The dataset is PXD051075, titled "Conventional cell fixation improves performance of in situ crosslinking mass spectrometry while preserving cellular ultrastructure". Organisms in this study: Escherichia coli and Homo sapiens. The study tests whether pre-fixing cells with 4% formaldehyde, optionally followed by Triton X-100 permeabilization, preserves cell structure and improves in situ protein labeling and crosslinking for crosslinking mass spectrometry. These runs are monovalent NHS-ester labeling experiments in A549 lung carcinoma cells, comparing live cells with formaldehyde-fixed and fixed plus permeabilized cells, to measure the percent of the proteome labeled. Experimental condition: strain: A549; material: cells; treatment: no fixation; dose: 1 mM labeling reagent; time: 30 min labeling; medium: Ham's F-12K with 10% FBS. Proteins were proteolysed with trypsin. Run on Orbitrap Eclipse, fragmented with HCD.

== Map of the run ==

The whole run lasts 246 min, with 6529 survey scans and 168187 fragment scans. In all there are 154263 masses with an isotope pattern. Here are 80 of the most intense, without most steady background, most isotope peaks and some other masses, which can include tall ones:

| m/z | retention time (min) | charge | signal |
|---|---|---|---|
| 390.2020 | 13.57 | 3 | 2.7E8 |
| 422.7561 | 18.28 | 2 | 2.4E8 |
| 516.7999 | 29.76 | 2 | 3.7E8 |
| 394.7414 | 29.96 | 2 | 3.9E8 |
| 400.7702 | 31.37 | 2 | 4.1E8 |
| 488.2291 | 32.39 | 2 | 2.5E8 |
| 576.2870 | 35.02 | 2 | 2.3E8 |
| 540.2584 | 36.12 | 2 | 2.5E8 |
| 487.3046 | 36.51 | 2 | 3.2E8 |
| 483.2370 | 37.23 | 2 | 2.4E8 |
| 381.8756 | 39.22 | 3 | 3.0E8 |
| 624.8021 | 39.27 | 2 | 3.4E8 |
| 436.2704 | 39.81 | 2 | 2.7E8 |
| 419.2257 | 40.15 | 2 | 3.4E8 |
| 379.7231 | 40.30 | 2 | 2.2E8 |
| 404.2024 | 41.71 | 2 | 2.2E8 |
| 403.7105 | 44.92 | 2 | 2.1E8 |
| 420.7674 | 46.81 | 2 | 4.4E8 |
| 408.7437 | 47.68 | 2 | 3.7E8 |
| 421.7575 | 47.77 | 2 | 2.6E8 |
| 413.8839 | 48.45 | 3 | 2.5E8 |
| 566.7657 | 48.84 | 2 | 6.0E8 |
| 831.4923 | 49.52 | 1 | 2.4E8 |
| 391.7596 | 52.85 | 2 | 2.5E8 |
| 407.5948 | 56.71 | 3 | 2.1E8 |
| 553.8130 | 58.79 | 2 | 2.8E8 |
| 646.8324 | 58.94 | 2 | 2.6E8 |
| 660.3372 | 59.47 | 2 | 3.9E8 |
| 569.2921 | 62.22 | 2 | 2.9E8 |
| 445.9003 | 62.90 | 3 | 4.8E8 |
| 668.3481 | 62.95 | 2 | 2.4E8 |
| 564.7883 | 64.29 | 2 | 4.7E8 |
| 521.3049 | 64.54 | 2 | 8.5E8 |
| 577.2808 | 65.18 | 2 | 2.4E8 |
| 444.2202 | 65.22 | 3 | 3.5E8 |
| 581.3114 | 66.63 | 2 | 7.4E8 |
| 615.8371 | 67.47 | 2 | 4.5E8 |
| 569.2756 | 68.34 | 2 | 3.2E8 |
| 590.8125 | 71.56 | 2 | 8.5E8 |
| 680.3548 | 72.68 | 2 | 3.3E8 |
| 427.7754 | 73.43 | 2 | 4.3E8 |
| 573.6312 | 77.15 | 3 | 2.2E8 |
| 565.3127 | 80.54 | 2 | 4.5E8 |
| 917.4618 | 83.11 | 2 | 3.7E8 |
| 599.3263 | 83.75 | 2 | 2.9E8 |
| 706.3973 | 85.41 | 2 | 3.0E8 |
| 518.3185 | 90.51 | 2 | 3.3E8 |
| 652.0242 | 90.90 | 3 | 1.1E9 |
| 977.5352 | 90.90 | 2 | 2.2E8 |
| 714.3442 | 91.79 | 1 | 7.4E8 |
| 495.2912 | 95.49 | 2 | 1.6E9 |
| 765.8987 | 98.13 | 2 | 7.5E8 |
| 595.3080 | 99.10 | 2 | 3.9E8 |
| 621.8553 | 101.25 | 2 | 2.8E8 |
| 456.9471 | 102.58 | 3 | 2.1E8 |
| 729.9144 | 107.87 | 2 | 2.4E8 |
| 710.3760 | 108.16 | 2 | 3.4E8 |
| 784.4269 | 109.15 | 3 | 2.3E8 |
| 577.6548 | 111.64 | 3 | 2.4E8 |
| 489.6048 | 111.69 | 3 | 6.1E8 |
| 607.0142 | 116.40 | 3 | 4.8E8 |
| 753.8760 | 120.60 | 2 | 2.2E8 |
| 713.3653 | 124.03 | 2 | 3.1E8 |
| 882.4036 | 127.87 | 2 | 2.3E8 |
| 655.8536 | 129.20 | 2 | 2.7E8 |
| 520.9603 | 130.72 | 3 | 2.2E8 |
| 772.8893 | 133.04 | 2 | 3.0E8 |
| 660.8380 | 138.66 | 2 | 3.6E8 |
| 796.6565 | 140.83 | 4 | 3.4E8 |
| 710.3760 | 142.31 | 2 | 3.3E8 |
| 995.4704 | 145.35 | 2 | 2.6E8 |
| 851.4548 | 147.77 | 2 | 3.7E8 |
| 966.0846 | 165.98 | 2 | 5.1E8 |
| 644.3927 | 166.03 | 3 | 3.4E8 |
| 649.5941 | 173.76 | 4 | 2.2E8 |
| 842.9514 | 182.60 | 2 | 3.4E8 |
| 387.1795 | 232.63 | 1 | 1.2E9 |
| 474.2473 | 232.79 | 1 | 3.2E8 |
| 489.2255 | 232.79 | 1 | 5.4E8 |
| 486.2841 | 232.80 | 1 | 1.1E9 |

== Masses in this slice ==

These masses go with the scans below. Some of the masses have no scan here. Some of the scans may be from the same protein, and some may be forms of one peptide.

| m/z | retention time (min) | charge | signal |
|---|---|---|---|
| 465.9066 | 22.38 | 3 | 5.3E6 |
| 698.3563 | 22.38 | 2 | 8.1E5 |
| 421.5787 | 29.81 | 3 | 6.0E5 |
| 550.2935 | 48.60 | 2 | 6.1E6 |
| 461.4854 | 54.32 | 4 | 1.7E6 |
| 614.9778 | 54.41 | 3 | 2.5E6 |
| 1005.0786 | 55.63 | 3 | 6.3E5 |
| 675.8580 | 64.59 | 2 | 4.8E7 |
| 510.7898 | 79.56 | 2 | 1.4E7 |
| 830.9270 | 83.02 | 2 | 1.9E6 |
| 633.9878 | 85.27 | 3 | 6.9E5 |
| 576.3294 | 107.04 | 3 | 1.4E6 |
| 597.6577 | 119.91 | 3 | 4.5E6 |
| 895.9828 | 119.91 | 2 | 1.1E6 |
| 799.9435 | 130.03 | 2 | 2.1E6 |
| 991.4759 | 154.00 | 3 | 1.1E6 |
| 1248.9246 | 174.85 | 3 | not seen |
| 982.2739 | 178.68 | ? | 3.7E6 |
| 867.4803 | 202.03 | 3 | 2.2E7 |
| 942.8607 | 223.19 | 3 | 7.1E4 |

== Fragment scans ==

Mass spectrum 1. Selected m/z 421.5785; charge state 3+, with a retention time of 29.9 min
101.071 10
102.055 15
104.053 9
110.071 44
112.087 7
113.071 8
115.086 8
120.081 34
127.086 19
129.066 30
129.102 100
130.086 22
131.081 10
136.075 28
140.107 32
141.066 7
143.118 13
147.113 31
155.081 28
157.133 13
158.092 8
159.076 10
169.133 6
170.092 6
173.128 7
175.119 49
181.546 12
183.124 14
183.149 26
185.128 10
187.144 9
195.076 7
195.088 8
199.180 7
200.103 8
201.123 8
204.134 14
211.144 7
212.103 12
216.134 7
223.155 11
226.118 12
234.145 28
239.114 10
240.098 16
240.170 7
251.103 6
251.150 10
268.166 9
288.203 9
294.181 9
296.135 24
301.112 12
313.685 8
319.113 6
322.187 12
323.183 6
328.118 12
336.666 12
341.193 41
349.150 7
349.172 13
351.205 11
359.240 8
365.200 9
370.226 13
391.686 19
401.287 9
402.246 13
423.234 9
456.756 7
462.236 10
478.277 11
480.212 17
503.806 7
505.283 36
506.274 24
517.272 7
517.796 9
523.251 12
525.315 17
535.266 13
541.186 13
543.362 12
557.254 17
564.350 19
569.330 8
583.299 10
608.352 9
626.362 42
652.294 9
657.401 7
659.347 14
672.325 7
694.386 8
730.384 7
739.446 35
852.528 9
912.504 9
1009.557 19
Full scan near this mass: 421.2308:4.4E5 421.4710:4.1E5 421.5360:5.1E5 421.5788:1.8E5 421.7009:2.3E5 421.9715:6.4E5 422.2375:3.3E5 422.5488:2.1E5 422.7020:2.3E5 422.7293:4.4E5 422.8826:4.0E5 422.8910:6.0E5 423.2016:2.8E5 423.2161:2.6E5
Ranking:
1. QQGPILTK(prop)HGK 90%
Source protein: a variant or close relative of Interleukin enhancer-binding factor 3 (ILF3, Q12906)
Ions assigned:
101.071: a1
110.071: imm H
129.102: y1-18
130.086: y1-17
147.113: y1
204.134: y2
239.114: b2-18
240.098: b2-17
268.166: internal GPI
296.135: b3-18
313.685: y5^2
323.183: y3-18
341.193: y3
370.226: y6^2
423.234: internal TK(prop)H
503.806: y9^2
506.274: b5-18
525.315: y4
608.352: y5-18
626.362: y5
739.446: y6
852.528: y7

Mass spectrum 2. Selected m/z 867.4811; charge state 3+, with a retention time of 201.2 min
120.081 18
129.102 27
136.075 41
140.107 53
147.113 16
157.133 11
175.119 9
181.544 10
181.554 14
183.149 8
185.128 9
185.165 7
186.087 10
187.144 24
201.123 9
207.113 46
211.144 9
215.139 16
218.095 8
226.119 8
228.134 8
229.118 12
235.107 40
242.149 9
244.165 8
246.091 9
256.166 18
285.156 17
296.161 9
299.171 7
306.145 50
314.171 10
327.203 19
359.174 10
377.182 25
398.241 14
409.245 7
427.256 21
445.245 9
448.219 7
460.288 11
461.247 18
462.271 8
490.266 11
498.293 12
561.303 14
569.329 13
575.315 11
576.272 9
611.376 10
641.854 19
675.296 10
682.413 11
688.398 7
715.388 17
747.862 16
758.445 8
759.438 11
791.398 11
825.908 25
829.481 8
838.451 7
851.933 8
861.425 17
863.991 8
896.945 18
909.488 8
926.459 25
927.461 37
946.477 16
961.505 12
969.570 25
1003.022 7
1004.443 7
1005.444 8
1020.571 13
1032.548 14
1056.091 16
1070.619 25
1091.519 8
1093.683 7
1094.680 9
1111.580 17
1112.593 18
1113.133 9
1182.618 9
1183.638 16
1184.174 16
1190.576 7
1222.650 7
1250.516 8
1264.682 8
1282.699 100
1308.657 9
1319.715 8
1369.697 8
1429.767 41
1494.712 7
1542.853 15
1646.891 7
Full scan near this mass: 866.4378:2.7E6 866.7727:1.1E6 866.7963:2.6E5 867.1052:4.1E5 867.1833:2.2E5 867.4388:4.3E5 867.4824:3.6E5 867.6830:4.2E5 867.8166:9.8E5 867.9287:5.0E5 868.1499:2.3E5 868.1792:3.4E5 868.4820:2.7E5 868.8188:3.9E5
Ranking:
1. AYAALAALEK(prop)LFPDTPLALDANKK 90%
Source protein: Interleukin enhancer-binding factor 3 (ILF3, Q12906)
Ions assigned:
120.081: imm F
129.102: y1-18
136.075: imm Y
147.113: y1
207.113: a2
235.107: b2
256.166: internal AAL
296.161: internal ALE-18
306.145: b3
314.171: internal ALE
327.203: internal AALA
359.174: b4-18
377.182: b4
409.245: internal LEK(prop)-18
427.256: internal LEK(prop)
460.288: y4
462.271: a5
490.266: b5
498.293: internal ALEK(prop)
561.303: b6
575.315: y5
641.854: y12^2
688.398: y6
715.388: y13^2
759.438: y7
863.991: y15^2
969.570: y9
1020.571: y18^2
1056.091: y19^2
1070.619: y10
1264.682: y12-18
1282.699: y12
1429.767: y13
1542.853: y14

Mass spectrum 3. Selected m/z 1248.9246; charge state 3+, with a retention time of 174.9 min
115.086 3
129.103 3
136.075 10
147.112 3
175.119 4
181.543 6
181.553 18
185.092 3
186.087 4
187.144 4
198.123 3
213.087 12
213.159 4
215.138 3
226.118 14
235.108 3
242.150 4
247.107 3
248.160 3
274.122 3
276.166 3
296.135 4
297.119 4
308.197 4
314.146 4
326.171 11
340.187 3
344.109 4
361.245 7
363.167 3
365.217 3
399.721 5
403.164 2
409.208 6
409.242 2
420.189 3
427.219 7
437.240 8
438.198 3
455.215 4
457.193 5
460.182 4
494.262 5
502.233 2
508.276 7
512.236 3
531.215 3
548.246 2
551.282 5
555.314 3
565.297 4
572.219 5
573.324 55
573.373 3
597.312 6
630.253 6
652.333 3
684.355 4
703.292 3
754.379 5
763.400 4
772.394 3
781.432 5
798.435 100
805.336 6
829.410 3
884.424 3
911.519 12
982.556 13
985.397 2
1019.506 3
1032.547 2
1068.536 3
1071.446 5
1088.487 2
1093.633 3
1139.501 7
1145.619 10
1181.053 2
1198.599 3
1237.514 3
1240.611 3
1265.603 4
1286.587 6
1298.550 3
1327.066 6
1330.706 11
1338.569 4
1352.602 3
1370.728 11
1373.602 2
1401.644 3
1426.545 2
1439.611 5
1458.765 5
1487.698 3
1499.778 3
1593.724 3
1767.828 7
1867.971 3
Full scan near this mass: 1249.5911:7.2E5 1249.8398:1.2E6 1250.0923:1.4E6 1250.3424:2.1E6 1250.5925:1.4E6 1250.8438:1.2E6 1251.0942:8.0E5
Ranking:
1. VLEC(cam)LASGIVMPDGSGIYDPC(cam)EK(prop)EATDAIGHLDR 35%
Source protein: Interleukin enhancer-binding factor 3 (ILF3, Q12906), if the peptide is right
Ions assigned:
136.075: imm Y
175.119: y1
213.159: b2
502.233: b4
597.312: y5
781.432: y7
884.424: y15^2
1068.536: y10
1286.587: y23^2
1401.644: y25^2
1767.828: y15

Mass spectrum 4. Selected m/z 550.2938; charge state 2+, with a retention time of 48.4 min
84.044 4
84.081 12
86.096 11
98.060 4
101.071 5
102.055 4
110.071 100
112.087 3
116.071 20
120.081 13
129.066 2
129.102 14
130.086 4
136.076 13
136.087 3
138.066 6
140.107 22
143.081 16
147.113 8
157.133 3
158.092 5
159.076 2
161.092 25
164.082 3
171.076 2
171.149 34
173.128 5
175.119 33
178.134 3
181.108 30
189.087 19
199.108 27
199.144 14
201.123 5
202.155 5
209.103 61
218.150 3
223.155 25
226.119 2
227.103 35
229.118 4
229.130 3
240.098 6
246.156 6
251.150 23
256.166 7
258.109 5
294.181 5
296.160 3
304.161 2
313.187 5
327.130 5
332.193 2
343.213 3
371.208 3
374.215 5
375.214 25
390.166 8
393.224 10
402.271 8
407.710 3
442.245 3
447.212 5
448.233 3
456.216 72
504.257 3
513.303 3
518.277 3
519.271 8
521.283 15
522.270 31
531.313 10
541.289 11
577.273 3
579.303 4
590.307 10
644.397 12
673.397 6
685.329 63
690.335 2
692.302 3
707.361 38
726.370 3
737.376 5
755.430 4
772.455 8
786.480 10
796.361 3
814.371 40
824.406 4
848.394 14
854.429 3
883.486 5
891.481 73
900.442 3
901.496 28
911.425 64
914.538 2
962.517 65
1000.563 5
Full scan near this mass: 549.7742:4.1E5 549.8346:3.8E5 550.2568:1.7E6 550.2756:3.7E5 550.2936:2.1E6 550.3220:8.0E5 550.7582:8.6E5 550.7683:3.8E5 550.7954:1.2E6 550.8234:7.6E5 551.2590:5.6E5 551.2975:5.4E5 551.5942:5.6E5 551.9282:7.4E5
Ranking:
1. HAK(prop)WFQAR 90%
Source protein: Interleukin enhancer-binding factor 3 (ILF3, Q12906) (or a close relative)
Ions assigned:
84.044: imm Q-17
101.071: imm Q
110.071: imm H
112.087: imm R-17
120.081: imm F
158.092: y1-17
175.119: y1
181.108: a2
209.103: b2
229.130: y2-17
246.156: y2
374.215: y3
375.214: b3-18
393.224: b3
442.245: internal AK(prop)W
504.257: y4-17
518.277: internal K(prop)WF
521.283: y4
541.289: parent-18^2
579.303: b4
690.335: y5-17
707.361: y5
726.370: b5
854.429: b6
891.481: y6
962.517: y7

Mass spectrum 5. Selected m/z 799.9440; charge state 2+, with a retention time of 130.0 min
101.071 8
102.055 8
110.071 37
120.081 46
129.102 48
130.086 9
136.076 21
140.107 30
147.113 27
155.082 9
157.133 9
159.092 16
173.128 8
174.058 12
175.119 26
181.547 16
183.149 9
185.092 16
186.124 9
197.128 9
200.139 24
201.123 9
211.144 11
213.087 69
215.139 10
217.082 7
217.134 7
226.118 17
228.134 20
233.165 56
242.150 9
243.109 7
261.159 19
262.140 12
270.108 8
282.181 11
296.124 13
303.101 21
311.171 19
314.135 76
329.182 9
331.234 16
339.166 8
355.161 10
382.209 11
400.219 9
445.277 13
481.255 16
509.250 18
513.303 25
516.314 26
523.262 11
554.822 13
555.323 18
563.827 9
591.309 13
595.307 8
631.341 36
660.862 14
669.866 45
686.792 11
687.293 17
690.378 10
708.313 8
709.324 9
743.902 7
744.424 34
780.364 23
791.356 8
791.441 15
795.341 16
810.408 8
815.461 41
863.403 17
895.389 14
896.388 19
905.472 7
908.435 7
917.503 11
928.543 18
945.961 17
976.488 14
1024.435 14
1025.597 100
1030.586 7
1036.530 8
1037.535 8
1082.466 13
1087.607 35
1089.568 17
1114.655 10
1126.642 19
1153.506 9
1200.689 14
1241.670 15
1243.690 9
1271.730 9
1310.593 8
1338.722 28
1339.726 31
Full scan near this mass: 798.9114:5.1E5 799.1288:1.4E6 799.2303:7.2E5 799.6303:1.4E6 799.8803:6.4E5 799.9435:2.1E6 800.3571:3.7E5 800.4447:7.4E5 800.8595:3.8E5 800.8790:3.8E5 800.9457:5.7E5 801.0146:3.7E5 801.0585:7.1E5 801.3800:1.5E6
Ranking:
1. LFPDTPLALDANK(prop)K 90%
Source protein: Interleukin enhancer-binding factor 3 (ILF3, Q12906)
Ions assigned:
120.081: imm F
129.102: y1-18
130.086: y1-17
147.113: y1
233.165: a2
261.159: b2
282.181: internal PLA
296.124: internal PDT-18
314.135: internal PDT
331.234: y2
445.277: y3
513.303: y9^2
516.314: y4
554.822: y10-18^2
555.323: y10-18^2 M+1
563.827: y10^2
595.307: internal PDTPLA
631.341: y5
660.862: y12-18^2
669.866: y12^2
744.424: y6
815.461: y7
928.543: y8
1025.597: y9
1126.642: y10
1241.670: y11
1338.722: y12
1339.726: y12 M+1

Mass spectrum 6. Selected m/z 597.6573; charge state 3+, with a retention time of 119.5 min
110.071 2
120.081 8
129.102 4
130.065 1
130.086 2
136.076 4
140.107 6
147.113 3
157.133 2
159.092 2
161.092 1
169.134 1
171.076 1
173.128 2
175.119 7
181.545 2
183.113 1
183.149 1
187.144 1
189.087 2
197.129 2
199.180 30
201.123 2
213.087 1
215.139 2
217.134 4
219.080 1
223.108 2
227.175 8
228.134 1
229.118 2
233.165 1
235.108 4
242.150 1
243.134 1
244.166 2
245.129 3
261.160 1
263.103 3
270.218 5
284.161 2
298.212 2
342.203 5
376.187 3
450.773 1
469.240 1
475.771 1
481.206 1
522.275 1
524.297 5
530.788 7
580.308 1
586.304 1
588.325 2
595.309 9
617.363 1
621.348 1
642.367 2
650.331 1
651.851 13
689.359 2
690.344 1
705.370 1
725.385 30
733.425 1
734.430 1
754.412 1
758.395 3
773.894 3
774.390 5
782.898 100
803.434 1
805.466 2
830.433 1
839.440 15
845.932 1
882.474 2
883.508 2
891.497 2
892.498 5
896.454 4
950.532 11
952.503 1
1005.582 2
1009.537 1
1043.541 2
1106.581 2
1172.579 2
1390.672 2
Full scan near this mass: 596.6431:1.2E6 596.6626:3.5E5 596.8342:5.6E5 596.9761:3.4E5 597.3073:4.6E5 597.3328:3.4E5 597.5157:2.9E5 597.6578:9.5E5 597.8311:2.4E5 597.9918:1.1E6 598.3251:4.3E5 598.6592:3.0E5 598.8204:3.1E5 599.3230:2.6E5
Ranking:
1. LIDFLEC(cam)GK(prop)TNLRR 90%
Source protein: Probable ATP-dependent RNA helicase DDX5 (DDX5, P17844)
Ions assigned:
120.081: imm F
175.119: y1
199.180: a2
201.123: internal ID-28
215.139: internal LE-28
227.175: b2
228.134: internal NL
229.118: internal ID
233.165: internal FL-28
235.108: internal DF-28
242.150: internal GK(prop)
243.134: internal LE
261.160: internal FL
263.103: internal DF
342.203: b3
376.187: internal IDF
450.773: y7^2
522.275: y8-17^2
530.788: y8^2
586.304: y9-18^2
595.309: y9^2
642.367: y5-17
651.851: y10^2
725.385: y11^2
773.894: y12-18^2
774.390: y12-17^2
782.898: y12^2
830.433: y13-18^2
839.440: y13^2
883.508: y7-17
1043.541: y8-17
1172.579: y9-17

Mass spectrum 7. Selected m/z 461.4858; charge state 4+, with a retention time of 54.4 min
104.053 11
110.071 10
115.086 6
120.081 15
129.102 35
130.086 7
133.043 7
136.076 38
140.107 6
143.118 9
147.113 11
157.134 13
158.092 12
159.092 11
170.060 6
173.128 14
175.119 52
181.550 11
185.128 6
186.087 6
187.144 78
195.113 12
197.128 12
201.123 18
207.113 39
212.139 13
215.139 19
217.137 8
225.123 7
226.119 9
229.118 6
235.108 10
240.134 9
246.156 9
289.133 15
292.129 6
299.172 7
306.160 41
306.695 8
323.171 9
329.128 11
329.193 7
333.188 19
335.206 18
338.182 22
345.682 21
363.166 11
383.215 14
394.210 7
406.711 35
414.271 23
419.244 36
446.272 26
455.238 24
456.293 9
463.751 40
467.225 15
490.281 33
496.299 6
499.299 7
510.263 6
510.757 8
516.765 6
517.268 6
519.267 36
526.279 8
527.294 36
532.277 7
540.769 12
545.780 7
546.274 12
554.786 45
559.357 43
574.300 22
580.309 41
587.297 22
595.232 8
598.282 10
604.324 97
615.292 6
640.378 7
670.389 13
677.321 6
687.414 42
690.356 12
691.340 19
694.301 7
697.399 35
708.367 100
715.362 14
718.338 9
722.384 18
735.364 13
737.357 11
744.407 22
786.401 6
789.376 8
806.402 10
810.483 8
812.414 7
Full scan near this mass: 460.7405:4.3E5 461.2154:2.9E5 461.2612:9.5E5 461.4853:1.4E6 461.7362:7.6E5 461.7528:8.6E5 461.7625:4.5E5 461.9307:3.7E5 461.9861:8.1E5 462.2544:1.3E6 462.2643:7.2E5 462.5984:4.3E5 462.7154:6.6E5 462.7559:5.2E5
Ranking:
1. KEEKAEPPQAMNALMR 99%
Source protein: Interleukin enhancer-binding factor 3 (ILF3, Q12906)
Ions assigned:
104.053: imm M
158.092: y1-17
175.119: y1
240.134: b2-18
289.133: y2-17
299.172: internal NAL
306.160: y2
323.171: internal PPQ
394.210: internal PPQA
406.711: b7^2
419.244: y3
455.238: b8^2
490.281: y4
510.263: b9-18^2
510.757: b9-17^2
519.267: b9^2
545.780: b10-18^2
546.274: b10-17^2
554.786: b10^2
587.297: y5-17
604.324: y5
677.321: b12^2
715.362: b6
718.338: y6-17
735.364: y6
789.376: y7-17
806.402: y7
812.414: b7
Likely co-fragmented peptide: AYQLLSAR/2 at m/z 461.26, with b2 235.108, y2 246.156, y3 333.188, b3 363.166, y4 446.272, y5 559.357, y6 687.414

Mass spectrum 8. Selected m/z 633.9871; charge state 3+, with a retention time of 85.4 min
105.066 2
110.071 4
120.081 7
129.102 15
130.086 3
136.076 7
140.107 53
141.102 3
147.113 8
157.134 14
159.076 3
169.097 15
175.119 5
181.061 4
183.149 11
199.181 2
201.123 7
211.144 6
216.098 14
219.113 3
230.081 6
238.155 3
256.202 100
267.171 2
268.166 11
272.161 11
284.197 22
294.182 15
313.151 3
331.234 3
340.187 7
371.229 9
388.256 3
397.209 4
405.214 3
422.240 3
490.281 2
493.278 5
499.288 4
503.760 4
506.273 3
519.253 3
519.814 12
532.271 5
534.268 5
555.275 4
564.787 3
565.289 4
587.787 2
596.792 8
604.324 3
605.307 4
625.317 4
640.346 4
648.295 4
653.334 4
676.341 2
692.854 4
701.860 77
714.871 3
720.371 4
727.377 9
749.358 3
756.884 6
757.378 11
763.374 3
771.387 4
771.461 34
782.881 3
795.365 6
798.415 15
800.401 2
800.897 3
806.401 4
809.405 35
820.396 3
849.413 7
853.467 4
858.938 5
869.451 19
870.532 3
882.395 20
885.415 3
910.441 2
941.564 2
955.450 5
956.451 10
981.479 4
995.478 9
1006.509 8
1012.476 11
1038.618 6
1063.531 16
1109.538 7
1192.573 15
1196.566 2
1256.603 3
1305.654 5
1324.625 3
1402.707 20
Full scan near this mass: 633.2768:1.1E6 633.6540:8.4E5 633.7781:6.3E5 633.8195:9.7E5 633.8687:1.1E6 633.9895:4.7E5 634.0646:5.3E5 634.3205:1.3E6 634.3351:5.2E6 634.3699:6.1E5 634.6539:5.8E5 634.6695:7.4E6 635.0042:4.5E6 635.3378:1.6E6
Ranking:
1. KEEK(prop)AEPPQAMNALMR picked at isotope +1 20%
2. K(prop)EEKAEPPQAMNALMR picked at isotope +1 20%
These differ only in where the modification sits.
Source protein: Interleukin enhancer-binding factor 3 (ILF3, Q12906), if the peptide is right
Ions assigned (top candidate):
175.119: y1
490.281: y4
564.787: y10^2
565.289: y10^2 M+1
604.324: y5
625.317: b5-17
756.884: y13^2
771.387: b6
806.401: y7

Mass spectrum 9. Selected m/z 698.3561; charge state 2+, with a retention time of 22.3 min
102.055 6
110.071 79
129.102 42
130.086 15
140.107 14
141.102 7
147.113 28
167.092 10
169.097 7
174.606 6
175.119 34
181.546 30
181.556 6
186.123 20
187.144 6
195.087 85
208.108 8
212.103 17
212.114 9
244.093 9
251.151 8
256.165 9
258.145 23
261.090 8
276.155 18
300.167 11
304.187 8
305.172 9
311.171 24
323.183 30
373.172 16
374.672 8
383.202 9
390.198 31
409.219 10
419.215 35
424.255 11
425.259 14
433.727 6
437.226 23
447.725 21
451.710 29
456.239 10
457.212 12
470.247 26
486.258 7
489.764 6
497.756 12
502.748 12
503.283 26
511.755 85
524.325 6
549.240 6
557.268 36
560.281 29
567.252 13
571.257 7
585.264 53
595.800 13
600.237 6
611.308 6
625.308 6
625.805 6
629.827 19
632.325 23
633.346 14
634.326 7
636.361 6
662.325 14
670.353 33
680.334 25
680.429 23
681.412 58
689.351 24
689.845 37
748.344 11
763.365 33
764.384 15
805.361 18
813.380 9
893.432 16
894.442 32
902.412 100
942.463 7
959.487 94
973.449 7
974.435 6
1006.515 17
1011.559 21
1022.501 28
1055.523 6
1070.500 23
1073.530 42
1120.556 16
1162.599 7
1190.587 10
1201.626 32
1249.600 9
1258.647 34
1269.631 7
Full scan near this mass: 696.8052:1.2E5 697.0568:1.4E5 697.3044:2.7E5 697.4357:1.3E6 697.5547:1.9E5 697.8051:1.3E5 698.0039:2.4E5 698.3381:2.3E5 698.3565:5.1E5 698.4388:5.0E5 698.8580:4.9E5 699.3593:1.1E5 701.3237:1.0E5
Ranking:
1. HGKNPVMELNEK 99%
Source protein: Interleukin enhancer-binding factor 3 (ILF3, Q12906)
Ions assigned:
102.055: imm E
110.071: imm H
129.102: y1-18
130.086: y1-17
147.113: y1
167.092: a2
186.123: internal GK
195.087: b2
212.103: internal NP
244.093: internal NE
258.145: y2-18
261.090: internal ME
276.155: y2
300.167: internal GKN
305.172: b3-18
311.171: internal NPV
323.183: b3
373.172: y3-17
390.198: y3
419.215: b4-18
437.226: b4
457.212: internal PVME
486.258: y4-17
503.283: y4
625.308: b11^2
625.805: b11^2 M+1
629.827: y11^2
632.325: y5
633.346: b6
689.351: parent-18^2
689.845: parent-17^2
763.365: y6
764.384: b7
893.432: b8
942.463: y8-17
959.487: y8
1006.515: b9
1055.523: y9-18
1073.530: y9
1120.556: b10
1201.626: y10
1249.600: b11
1258.647: y11

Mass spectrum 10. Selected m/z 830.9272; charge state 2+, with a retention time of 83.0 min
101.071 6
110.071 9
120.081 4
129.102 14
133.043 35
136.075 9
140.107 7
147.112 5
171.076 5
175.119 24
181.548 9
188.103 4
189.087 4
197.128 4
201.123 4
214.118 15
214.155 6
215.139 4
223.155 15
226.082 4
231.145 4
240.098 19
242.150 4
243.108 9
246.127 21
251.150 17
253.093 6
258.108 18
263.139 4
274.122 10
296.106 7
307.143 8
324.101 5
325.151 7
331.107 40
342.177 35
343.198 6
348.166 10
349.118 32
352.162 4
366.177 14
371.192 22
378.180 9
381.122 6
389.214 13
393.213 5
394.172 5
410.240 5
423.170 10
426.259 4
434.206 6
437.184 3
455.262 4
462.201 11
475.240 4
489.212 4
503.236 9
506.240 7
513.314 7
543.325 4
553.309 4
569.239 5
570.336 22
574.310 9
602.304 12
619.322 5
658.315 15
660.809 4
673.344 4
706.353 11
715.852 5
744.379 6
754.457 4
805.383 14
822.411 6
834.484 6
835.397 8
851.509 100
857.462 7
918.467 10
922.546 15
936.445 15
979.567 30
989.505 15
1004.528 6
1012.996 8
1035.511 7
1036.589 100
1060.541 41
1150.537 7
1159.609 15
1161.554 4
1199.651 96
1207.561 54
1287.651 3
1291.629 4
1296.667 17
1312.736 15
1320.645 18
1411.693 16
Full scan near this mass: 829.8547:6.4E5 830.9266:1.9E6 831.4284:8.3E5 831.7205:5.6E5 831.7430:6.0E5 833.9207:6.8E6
Ranking:
1. STC(cam)IYGGAPK(prop)GPQIR 90%
Source protein: Probable ATP-dependent RNA helicase DDX5 (DDX5, P17844) (or a close relative)
Ions assigned:
101.071: imm Q
133.043: imm C(cam)
136.075: imm Y
171.076: b2-18
175.119: y1
189.087: b2
331.107: b3-18
349.118: b3
410.240: internal GAPK(prop)
426.259: y7^2
434.206: a4
437.184: internal C(cam)IY
462.201: b4
513.314: y4
553.309: y5-17
570.336: y5
754.457: y6
822.411: parent-17^2
834.484: y7-17
851.509: y7
922.546: y8
979.567: y9
1036.589: y10
1199.651: y11
1312.736: y12

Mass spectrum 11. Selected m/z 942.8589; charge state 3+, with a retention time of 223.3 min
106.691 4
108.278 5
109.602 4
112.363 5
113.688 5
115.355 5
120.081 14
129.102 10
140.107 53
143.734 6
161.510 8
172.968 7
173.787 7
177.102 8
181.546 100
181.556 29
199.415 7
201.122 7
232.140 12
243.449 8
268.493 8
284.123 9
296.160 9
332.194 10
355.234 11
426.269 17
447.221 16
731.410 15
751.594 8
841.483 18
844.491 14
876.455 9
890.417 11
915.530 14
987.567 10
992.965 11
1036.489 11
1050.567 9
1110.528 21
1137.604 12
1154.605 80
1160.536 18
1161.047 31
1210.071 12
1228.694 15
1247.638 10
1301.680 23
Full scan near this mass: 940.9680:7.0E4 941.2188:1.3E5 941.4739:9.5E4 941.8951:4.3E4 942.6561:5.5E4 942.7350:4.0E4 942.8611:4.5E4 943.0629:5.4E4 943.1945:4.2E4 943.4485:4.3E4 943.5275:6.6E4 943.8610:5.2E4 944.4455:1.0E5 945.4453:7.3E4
Ranking:
1. VAK(prop)AYAALAALEK(prop)LFPDTPLALDANK 35%
Source protein: Interleukin enhancer-binding factor 3 (ILF3, Q12906), if the peptide is right
Ions assigned:
120.081: imm F
129.102: y1-18
332.194: y3
355.234: b3
426.269: b4
447.221: y4
731.410: b7
841.483: y8
844.491: b8
915.530: b9
1154.605: y11
1228.694: b12
1301.680: y12

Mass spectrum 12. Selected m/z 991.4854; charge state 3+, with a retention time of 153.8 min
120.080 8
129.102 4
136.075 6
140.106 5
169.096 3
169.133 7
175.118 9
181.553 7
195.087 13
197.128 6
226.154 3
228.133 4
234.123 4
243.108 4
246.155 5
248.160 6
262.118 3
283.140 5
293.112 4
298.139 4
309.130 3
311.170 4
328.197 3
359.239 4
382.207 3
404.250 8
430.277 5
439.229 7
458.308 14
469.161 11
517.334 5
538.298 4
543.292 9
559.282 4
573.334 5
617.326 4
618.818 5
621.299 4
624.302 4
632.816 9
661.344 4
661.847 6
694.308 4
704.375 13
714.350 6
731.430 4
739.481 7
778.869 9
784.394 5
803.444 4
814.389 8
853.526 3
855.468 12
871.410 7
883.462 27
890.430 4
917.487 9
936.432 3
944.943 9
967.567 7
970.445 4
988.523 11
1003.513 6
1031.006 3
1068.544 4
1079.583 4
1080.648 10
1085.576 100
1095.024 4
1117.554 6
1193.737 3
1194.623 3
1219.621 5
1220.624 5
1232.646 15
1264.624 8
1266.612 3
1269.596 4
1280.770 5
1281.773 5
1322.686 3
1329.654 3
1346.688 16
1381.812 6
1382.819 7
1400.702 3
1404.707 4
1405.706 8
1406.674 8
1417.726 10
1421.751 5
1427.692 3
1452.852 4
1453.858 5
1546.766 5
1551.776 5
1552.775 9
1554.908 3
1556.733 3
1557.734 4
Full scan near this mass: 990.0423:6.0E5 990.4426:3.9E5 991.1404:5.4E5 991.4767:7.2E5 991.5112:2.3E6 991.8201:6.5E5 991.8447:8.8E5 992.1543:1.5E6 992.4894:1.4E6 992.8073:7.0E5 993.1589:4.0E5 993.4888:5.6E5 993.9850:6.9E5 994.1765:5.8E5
Ranking:
1. HNC(cam)PK(prop)PVLNFYEANFPANVMDVIAR 90%
Source protein: Probable ATP-dependent RNA helicase DDX5 (DDX5, P17844)
Ions assigned:
120.080: imm F
136.075: imm Y
175.118: y1
246.155: y2
283.140: internal PAN
359.239: y3
382.207: internal PANV
458.308: y4
543.292: y10^2
573.334: y5
704.375: y6
803.444: y7
917.487: y8
988.523: y9
1068.544: y10-17
1085.576: y10
1232.646: y11
1329.654: y12-17
1346.688: y12
1400.702: y13-17
1417.726: y13
1546.766: y14

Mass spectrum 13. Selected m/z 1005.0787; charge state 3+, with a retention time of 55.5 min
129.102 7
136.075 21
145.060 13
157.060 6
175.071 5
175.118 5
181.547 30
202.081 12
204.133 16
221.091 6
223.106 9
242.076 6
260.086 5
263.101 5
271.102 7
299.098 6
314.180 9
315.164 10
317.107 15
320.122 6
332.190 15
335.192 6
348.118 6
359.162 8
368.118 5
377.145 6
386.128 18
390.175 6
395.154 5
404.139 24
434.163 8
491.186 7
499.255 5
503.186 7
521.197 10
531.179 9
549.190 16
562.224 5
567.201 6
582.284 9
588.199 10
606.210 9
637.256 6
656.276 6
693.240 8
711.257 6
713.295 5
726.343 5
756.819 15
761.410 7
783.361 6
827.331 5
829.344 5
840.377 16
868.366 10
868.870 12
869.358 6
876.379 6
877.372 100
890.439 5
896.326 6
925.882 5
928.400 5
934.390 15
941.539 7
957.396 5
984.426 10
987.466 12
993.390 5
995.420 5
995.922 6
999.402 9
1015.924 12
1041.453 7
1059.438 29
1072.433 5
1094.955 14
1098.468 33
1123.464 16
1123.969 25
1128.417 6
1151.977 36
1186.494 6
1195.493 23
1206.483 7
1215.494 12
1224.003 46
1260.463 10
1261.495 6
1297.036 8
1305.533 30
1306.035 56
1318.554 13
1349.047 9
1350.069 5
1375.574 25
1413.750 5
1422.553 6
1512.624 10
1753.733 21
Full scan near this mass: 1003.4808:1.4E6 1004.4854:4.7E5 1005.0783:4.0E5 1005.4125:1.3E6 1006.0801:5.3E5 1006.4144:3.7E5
Ranking:
1. SGGN(deam)SYGSGGASYNPGSHGGYGGGSGGGSSYQGK 98%
Source protein: Interleukin enhancer-binding factor 3 (ILF3, Q12906)
Ions assigned:
129.102: y1-18
136.075: imm Y
145.060: b2
157.060: internal SS-18
175.071: internal SS
202.081: b3
204.133: y2
221.091: internal YG
242.076: internal GN(deam)S-18
260.086: internal GN(deam)S
299.098: b4-18
314.180: y3-18
315.164: y3-17
317.107: b4
332.190: y3
386.128: b5-18
395.154: internal SYGS
404.139: b5
549.190: b6-18
567.201: b6
582.284: y5
606.210: b7-18
693.240: b8-18
711.257: b8
726.343: y7
756.819: y17^2
783.361: y8
840.377: y9
868.366: y20-18^2
868.870: y20-17^2
877.372: y20^2
896.326: b11
925.882: y21-17^2
934.390: y21^2
984.426: y11
999.402: parent-17^3
1015.924: y22^2
1041.453: y12
1059.438: y23^2
1094.955: y24^2
1098.468: y13
1123.464: y25^2
1123.969: y25^2 M+1
1128.417: b13-18
1151.977: y26^2
1186.494: y27-18^2
1195.493: y27^2
1215.494: y28-17^2
1224.003: y28^2
1260.463: b14
1297.036: y29-17^2
1305.533: y29^2
1306.035: y29^2 M+1
1318.554: y15
1349.047: y30^2
1375.574: y16
1512.624: y17
1753.733: y20

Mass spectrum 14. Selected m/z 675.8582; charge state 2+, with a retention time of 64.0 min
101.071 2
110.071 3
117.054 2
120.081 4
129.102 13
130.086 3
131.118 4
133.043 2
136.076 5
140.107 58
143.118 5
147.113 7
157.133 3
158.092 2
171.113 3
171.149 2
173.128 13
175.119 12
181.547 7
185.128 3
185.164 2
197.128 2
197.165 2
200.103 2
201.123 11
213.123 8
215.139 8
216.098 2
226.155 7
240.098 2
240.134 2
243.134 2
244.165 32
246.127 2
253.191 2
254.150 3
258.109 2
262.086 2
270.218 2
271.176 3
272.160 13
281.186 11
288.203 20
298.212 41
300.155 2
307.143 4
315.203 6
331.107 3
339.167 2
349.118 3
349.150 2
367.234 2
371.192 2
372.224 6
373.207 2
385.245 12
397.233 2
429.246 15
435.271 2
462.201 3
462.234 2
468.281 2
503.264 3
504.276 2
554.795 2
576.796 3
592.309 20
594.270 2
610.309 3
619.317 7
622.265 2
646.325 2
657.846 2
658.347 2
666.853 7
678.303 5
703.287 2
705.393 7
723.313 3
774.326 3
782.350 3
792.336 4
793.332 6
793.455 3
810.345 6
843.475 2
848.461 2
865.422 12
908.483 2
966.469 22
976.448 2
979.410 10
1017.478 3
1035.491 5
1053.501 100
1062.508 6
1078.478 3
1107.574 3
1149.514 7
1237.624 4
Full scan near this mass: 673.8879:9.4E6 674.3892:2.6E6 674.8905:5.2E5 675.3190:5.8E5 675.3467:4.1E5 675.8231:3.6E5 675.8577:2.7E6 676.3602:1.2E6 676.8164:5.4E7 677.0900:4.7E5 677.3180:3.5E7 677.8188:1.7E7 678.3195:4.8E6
Ranking:
1. LK(prop)STC(cam)IYGGAPK 90%
Source protein: Probable ATP-dependent RNA helicase DDX5 (DDX5, P17844) (or a close relative)
Ions assigned:
129.102: y1-18
130.086: y1-17
133.043: imm C(cam)
136.076: imm Y
147.113: y1
226.155: y2-18
244.165: y2
254.150: internal K(prop)S-18
262.086: internal TC(cam)
270.218: a2
272.160: internal K(prop)S
281.186: b2-17
298.212: b2
315.203: y3
331.107: internal STC(cam)-18
349.118: internal STC(cam)
349.150: internal YGGA
367.234: b3-18
372.224: y4
373.207: internal K(prop)ST
385.245: b3
429.246: y5
462.201: internal STC(cam)I
468.281: b4-18
592.309: y6
610.309: y11-18^2
619.317: y11^2
646.325: b5
666.853: parent-18^2
705.393: y7
865.422: y8
966.469: y9
1035.491: y10-18
1053.501: y10
1237.624: y11

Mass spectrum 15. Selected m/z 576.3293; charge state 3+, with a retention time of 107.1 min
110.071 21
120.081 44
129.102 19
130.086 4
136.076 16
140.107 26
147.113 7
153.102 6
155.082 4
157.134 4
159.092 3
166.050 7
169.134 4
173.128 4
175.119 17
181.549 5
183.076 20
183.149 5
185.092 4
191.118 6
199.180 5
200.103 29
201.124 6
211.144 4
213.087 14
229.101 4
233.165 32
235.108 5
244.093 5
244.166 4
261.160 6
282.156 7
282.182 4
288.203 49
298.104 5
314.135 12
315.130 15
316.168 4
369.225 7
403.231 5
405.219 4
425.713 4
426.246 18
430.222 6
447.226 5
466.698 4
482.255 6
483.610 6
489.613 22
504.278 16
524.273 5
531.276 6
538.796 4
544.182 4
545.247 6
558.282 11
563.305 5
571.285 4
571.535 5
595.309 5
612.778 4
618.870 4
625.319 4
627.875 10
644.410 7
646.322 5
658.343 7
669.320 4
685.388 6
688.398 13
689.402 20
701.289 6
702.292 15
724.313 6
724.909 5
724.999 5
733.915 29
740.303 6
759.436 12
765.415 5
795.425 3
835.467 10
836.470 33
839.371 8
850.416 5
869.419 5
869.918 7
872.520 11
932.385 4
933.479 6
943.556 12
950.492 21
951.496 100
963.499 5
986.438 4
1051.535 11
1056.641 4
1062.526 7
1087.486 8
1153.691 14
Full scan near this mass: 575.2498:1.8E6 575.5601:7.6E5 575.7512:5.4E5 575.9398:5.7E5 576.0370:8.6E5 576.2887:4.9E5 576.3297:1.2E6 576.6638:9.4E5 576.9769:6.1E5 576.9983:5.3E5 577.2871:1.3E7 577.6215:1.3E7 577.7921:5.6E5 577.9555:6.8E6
Relative to scan 5, this peptide measures about 128.09 Da heavier. The peaks in common include scan 5's b2 and y1. Moved by the same mass: that scan's y4 to 644.410 (y5 here), y5 to 759.436 (y6 here), y6 to 872.520 (y7 here), y7 to 943.556 (y8 here), y8 to 1056.641 (y9 here).
Ranking:
1. LFPDTPLALDANK(prop)KK 60%
2. LFPDTPLALDANKK(prop)K 30%
These differ only in where the modification sits.
Source protein: Interleukin enhancer-binding factor 3 (ILF3, Q12906)
Ions assigned (top candidate):
120.081: imm F
129.102: y1-18
130.086: y1-17
147.113: y1
233.165: a2
261.160: b2
489.613: y13^3
618.870: y11-18^2
627.875: y11^2
644.410: y5
685.388: y12^2
724.909: y13-18^2
733.915: y13^2
759.436: y6
872.520: y7
943.556: y8
1056.641: y9
1153.691: y10

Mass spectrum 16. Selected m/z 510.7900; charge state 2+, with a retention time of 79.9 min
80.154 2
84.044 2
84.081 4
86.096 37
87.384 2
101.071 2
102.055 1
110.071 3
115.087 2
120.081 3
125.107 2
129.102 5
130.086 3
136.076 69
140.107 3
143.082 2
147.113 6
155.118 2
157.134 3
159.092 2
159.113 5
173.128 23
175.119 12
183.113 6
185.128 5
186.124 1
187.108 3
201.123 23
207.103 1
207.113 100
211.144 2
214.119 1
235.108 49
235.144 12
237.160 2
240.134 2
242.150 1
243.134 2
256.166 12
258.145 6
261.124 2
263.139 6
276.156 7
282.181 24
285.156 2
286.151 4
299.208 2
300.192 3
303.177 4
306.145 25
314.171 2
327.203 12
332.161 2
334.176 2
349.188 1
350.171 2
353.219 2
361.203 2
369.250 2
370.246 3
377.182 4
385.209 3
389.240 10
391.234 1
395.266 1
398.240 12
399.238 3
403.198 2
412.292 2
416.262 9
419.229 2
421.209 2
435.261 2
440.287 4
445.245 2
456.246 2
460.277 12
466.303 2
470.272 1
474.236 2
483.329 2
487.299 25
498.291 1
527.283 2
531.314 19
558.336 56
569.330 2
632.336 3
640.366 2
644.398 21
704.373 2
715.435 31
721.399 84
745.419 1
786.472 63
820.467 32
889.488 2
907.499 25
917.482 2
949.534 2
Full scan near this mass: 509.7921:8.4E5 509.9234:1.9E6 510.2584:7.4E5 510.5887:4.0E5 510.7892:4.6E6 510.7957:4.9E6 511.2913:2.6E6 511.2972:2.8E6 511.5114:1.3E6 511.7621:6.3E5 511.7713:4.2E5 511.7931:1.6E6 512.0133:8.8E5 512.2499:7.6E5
Relative to scan 2, this peptide measures about 1579.86 Da lighter. The peaks in common include scan 2's b2, b3, b4 and y1.
Ranking:
1. AYAALAALEK 99%
Source protein: Interleukin enhancer-binding factor 3 (ILF3, Q12906)
Ions assigned:
84.044: imm E-18
84.081: imm K-17
86.096: imm L/I
102.055: imm E
115.087: internal AA-28
129.102: y1-18
130.086: y1-17
136.076: imm Y
143.082: internal AA
147.113: y1
157.134: internal AL-28
185.128: internal AL
207.113: a2
235.108: b2
243.134: internal LE
256.166: internal AAL
258.145: y2-18
276.156: y2
306.145: b3
314.171: internal ALE
327.203: internal AALA
349.188: a4
369.250: internal LAAL
377.182: b4
385.209: internal AALE
389.240: y3
419.229: internal YAAL
460.277: y4
531.314: y5
632.336: b7
644.398: y6
715.435: y7
745.419: b8
786.472: y8
949.534: y9

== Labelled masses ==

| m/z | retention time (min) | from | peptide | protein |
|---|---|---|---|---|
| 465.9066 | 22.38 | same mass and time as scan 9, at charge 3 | HGKNPVMELNEK | ILF3 |
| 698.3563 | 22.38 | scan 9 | HGKNPVMELNEK | ILF3 |
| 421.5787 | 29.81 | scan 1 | QQGPILTK(prop)HGK | a variant or close relative of ILF3 |
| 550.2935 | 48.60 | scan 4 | HAK(prop)WFQAR | ILF3 (or a close relative) |
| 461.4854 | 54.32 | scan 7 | KEEKAEPPQAMNALMR | ILF3 |
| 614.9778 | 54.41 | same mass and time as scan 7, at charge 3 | KEEKAEPPQAMNALMR | ILF3 |
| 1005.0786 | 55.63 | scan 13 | SGGN(deam)SYGSGGASYNPGSHGGYGGGSGGGSSYQGK | ILF3 |
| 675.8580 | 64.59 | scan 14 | LK(prop)STC(cam)IYGGAPK | DDX5 (or a close relative) |
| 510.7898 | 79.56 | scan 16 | AYAALAALEK | ILF3 |
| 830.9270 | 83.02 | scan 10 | STC(cam)IYGGAPK(prop)GPQIR | DDX5 (or a close relative) |
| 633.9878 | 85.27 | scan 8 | KEEK(prop)AEPPQAMNALMR picked at isotope +1 (only a guess) | ILF3, if the peptide is right |
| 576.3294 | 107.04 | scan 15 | LFPDTPLALDANK(prop)KK (site uncertain) | ILF3 |
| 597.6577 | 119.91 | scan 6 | LIDFLEC(cam)GK(prop)TNLRR | DDX5 |
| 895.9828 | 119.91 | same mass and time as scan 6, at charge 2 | LIDFLEC(cam)GK(prop)TNLRR | DDX5 |
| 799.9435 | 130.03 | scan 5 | LFPDTPLALDANK(prop)K | ILF3 |
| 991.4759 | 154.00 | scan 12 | HNC(cam)PK(prop)PVLNFYEANFPANVMDVIAR | DDX5 |
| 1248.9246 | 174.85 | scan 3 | VLEC(cam)LASGIVMPDGSGIYDPC(cam)EK(prop)EATDAIGHLDR (only a guess) | ILF3, if the peptide is right |
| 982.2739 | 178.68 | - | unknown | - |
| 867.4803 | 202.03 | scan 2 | AYAALAALEK(prop)LFPDTPLALDANKK | ILF3 |
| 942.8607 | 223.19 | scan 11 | VAK(prop)AYAALAALEK(prop)LFPDTPLALDANK (only a guess) | ILF3, if the peptide is right |

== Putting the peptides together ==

- Scans 1, 2, 4, 5, 7, 9, 13, 15 and 16: 9 peptides of Interleukin enhancer-binding factor 3 (ILF3, Q12906) or of its close relatives. Scans 3, 8 and 11 may belong here too.
- Scans 6, 10, 12 and 14: 4 peptides of Probable ATP-dependent RNA helicase DDX5 (DDX5, P17844). These scans cover residues 87-111, 196-212 and 228-241 of its 614 residues. 2 of the peptides could also come from a close relative.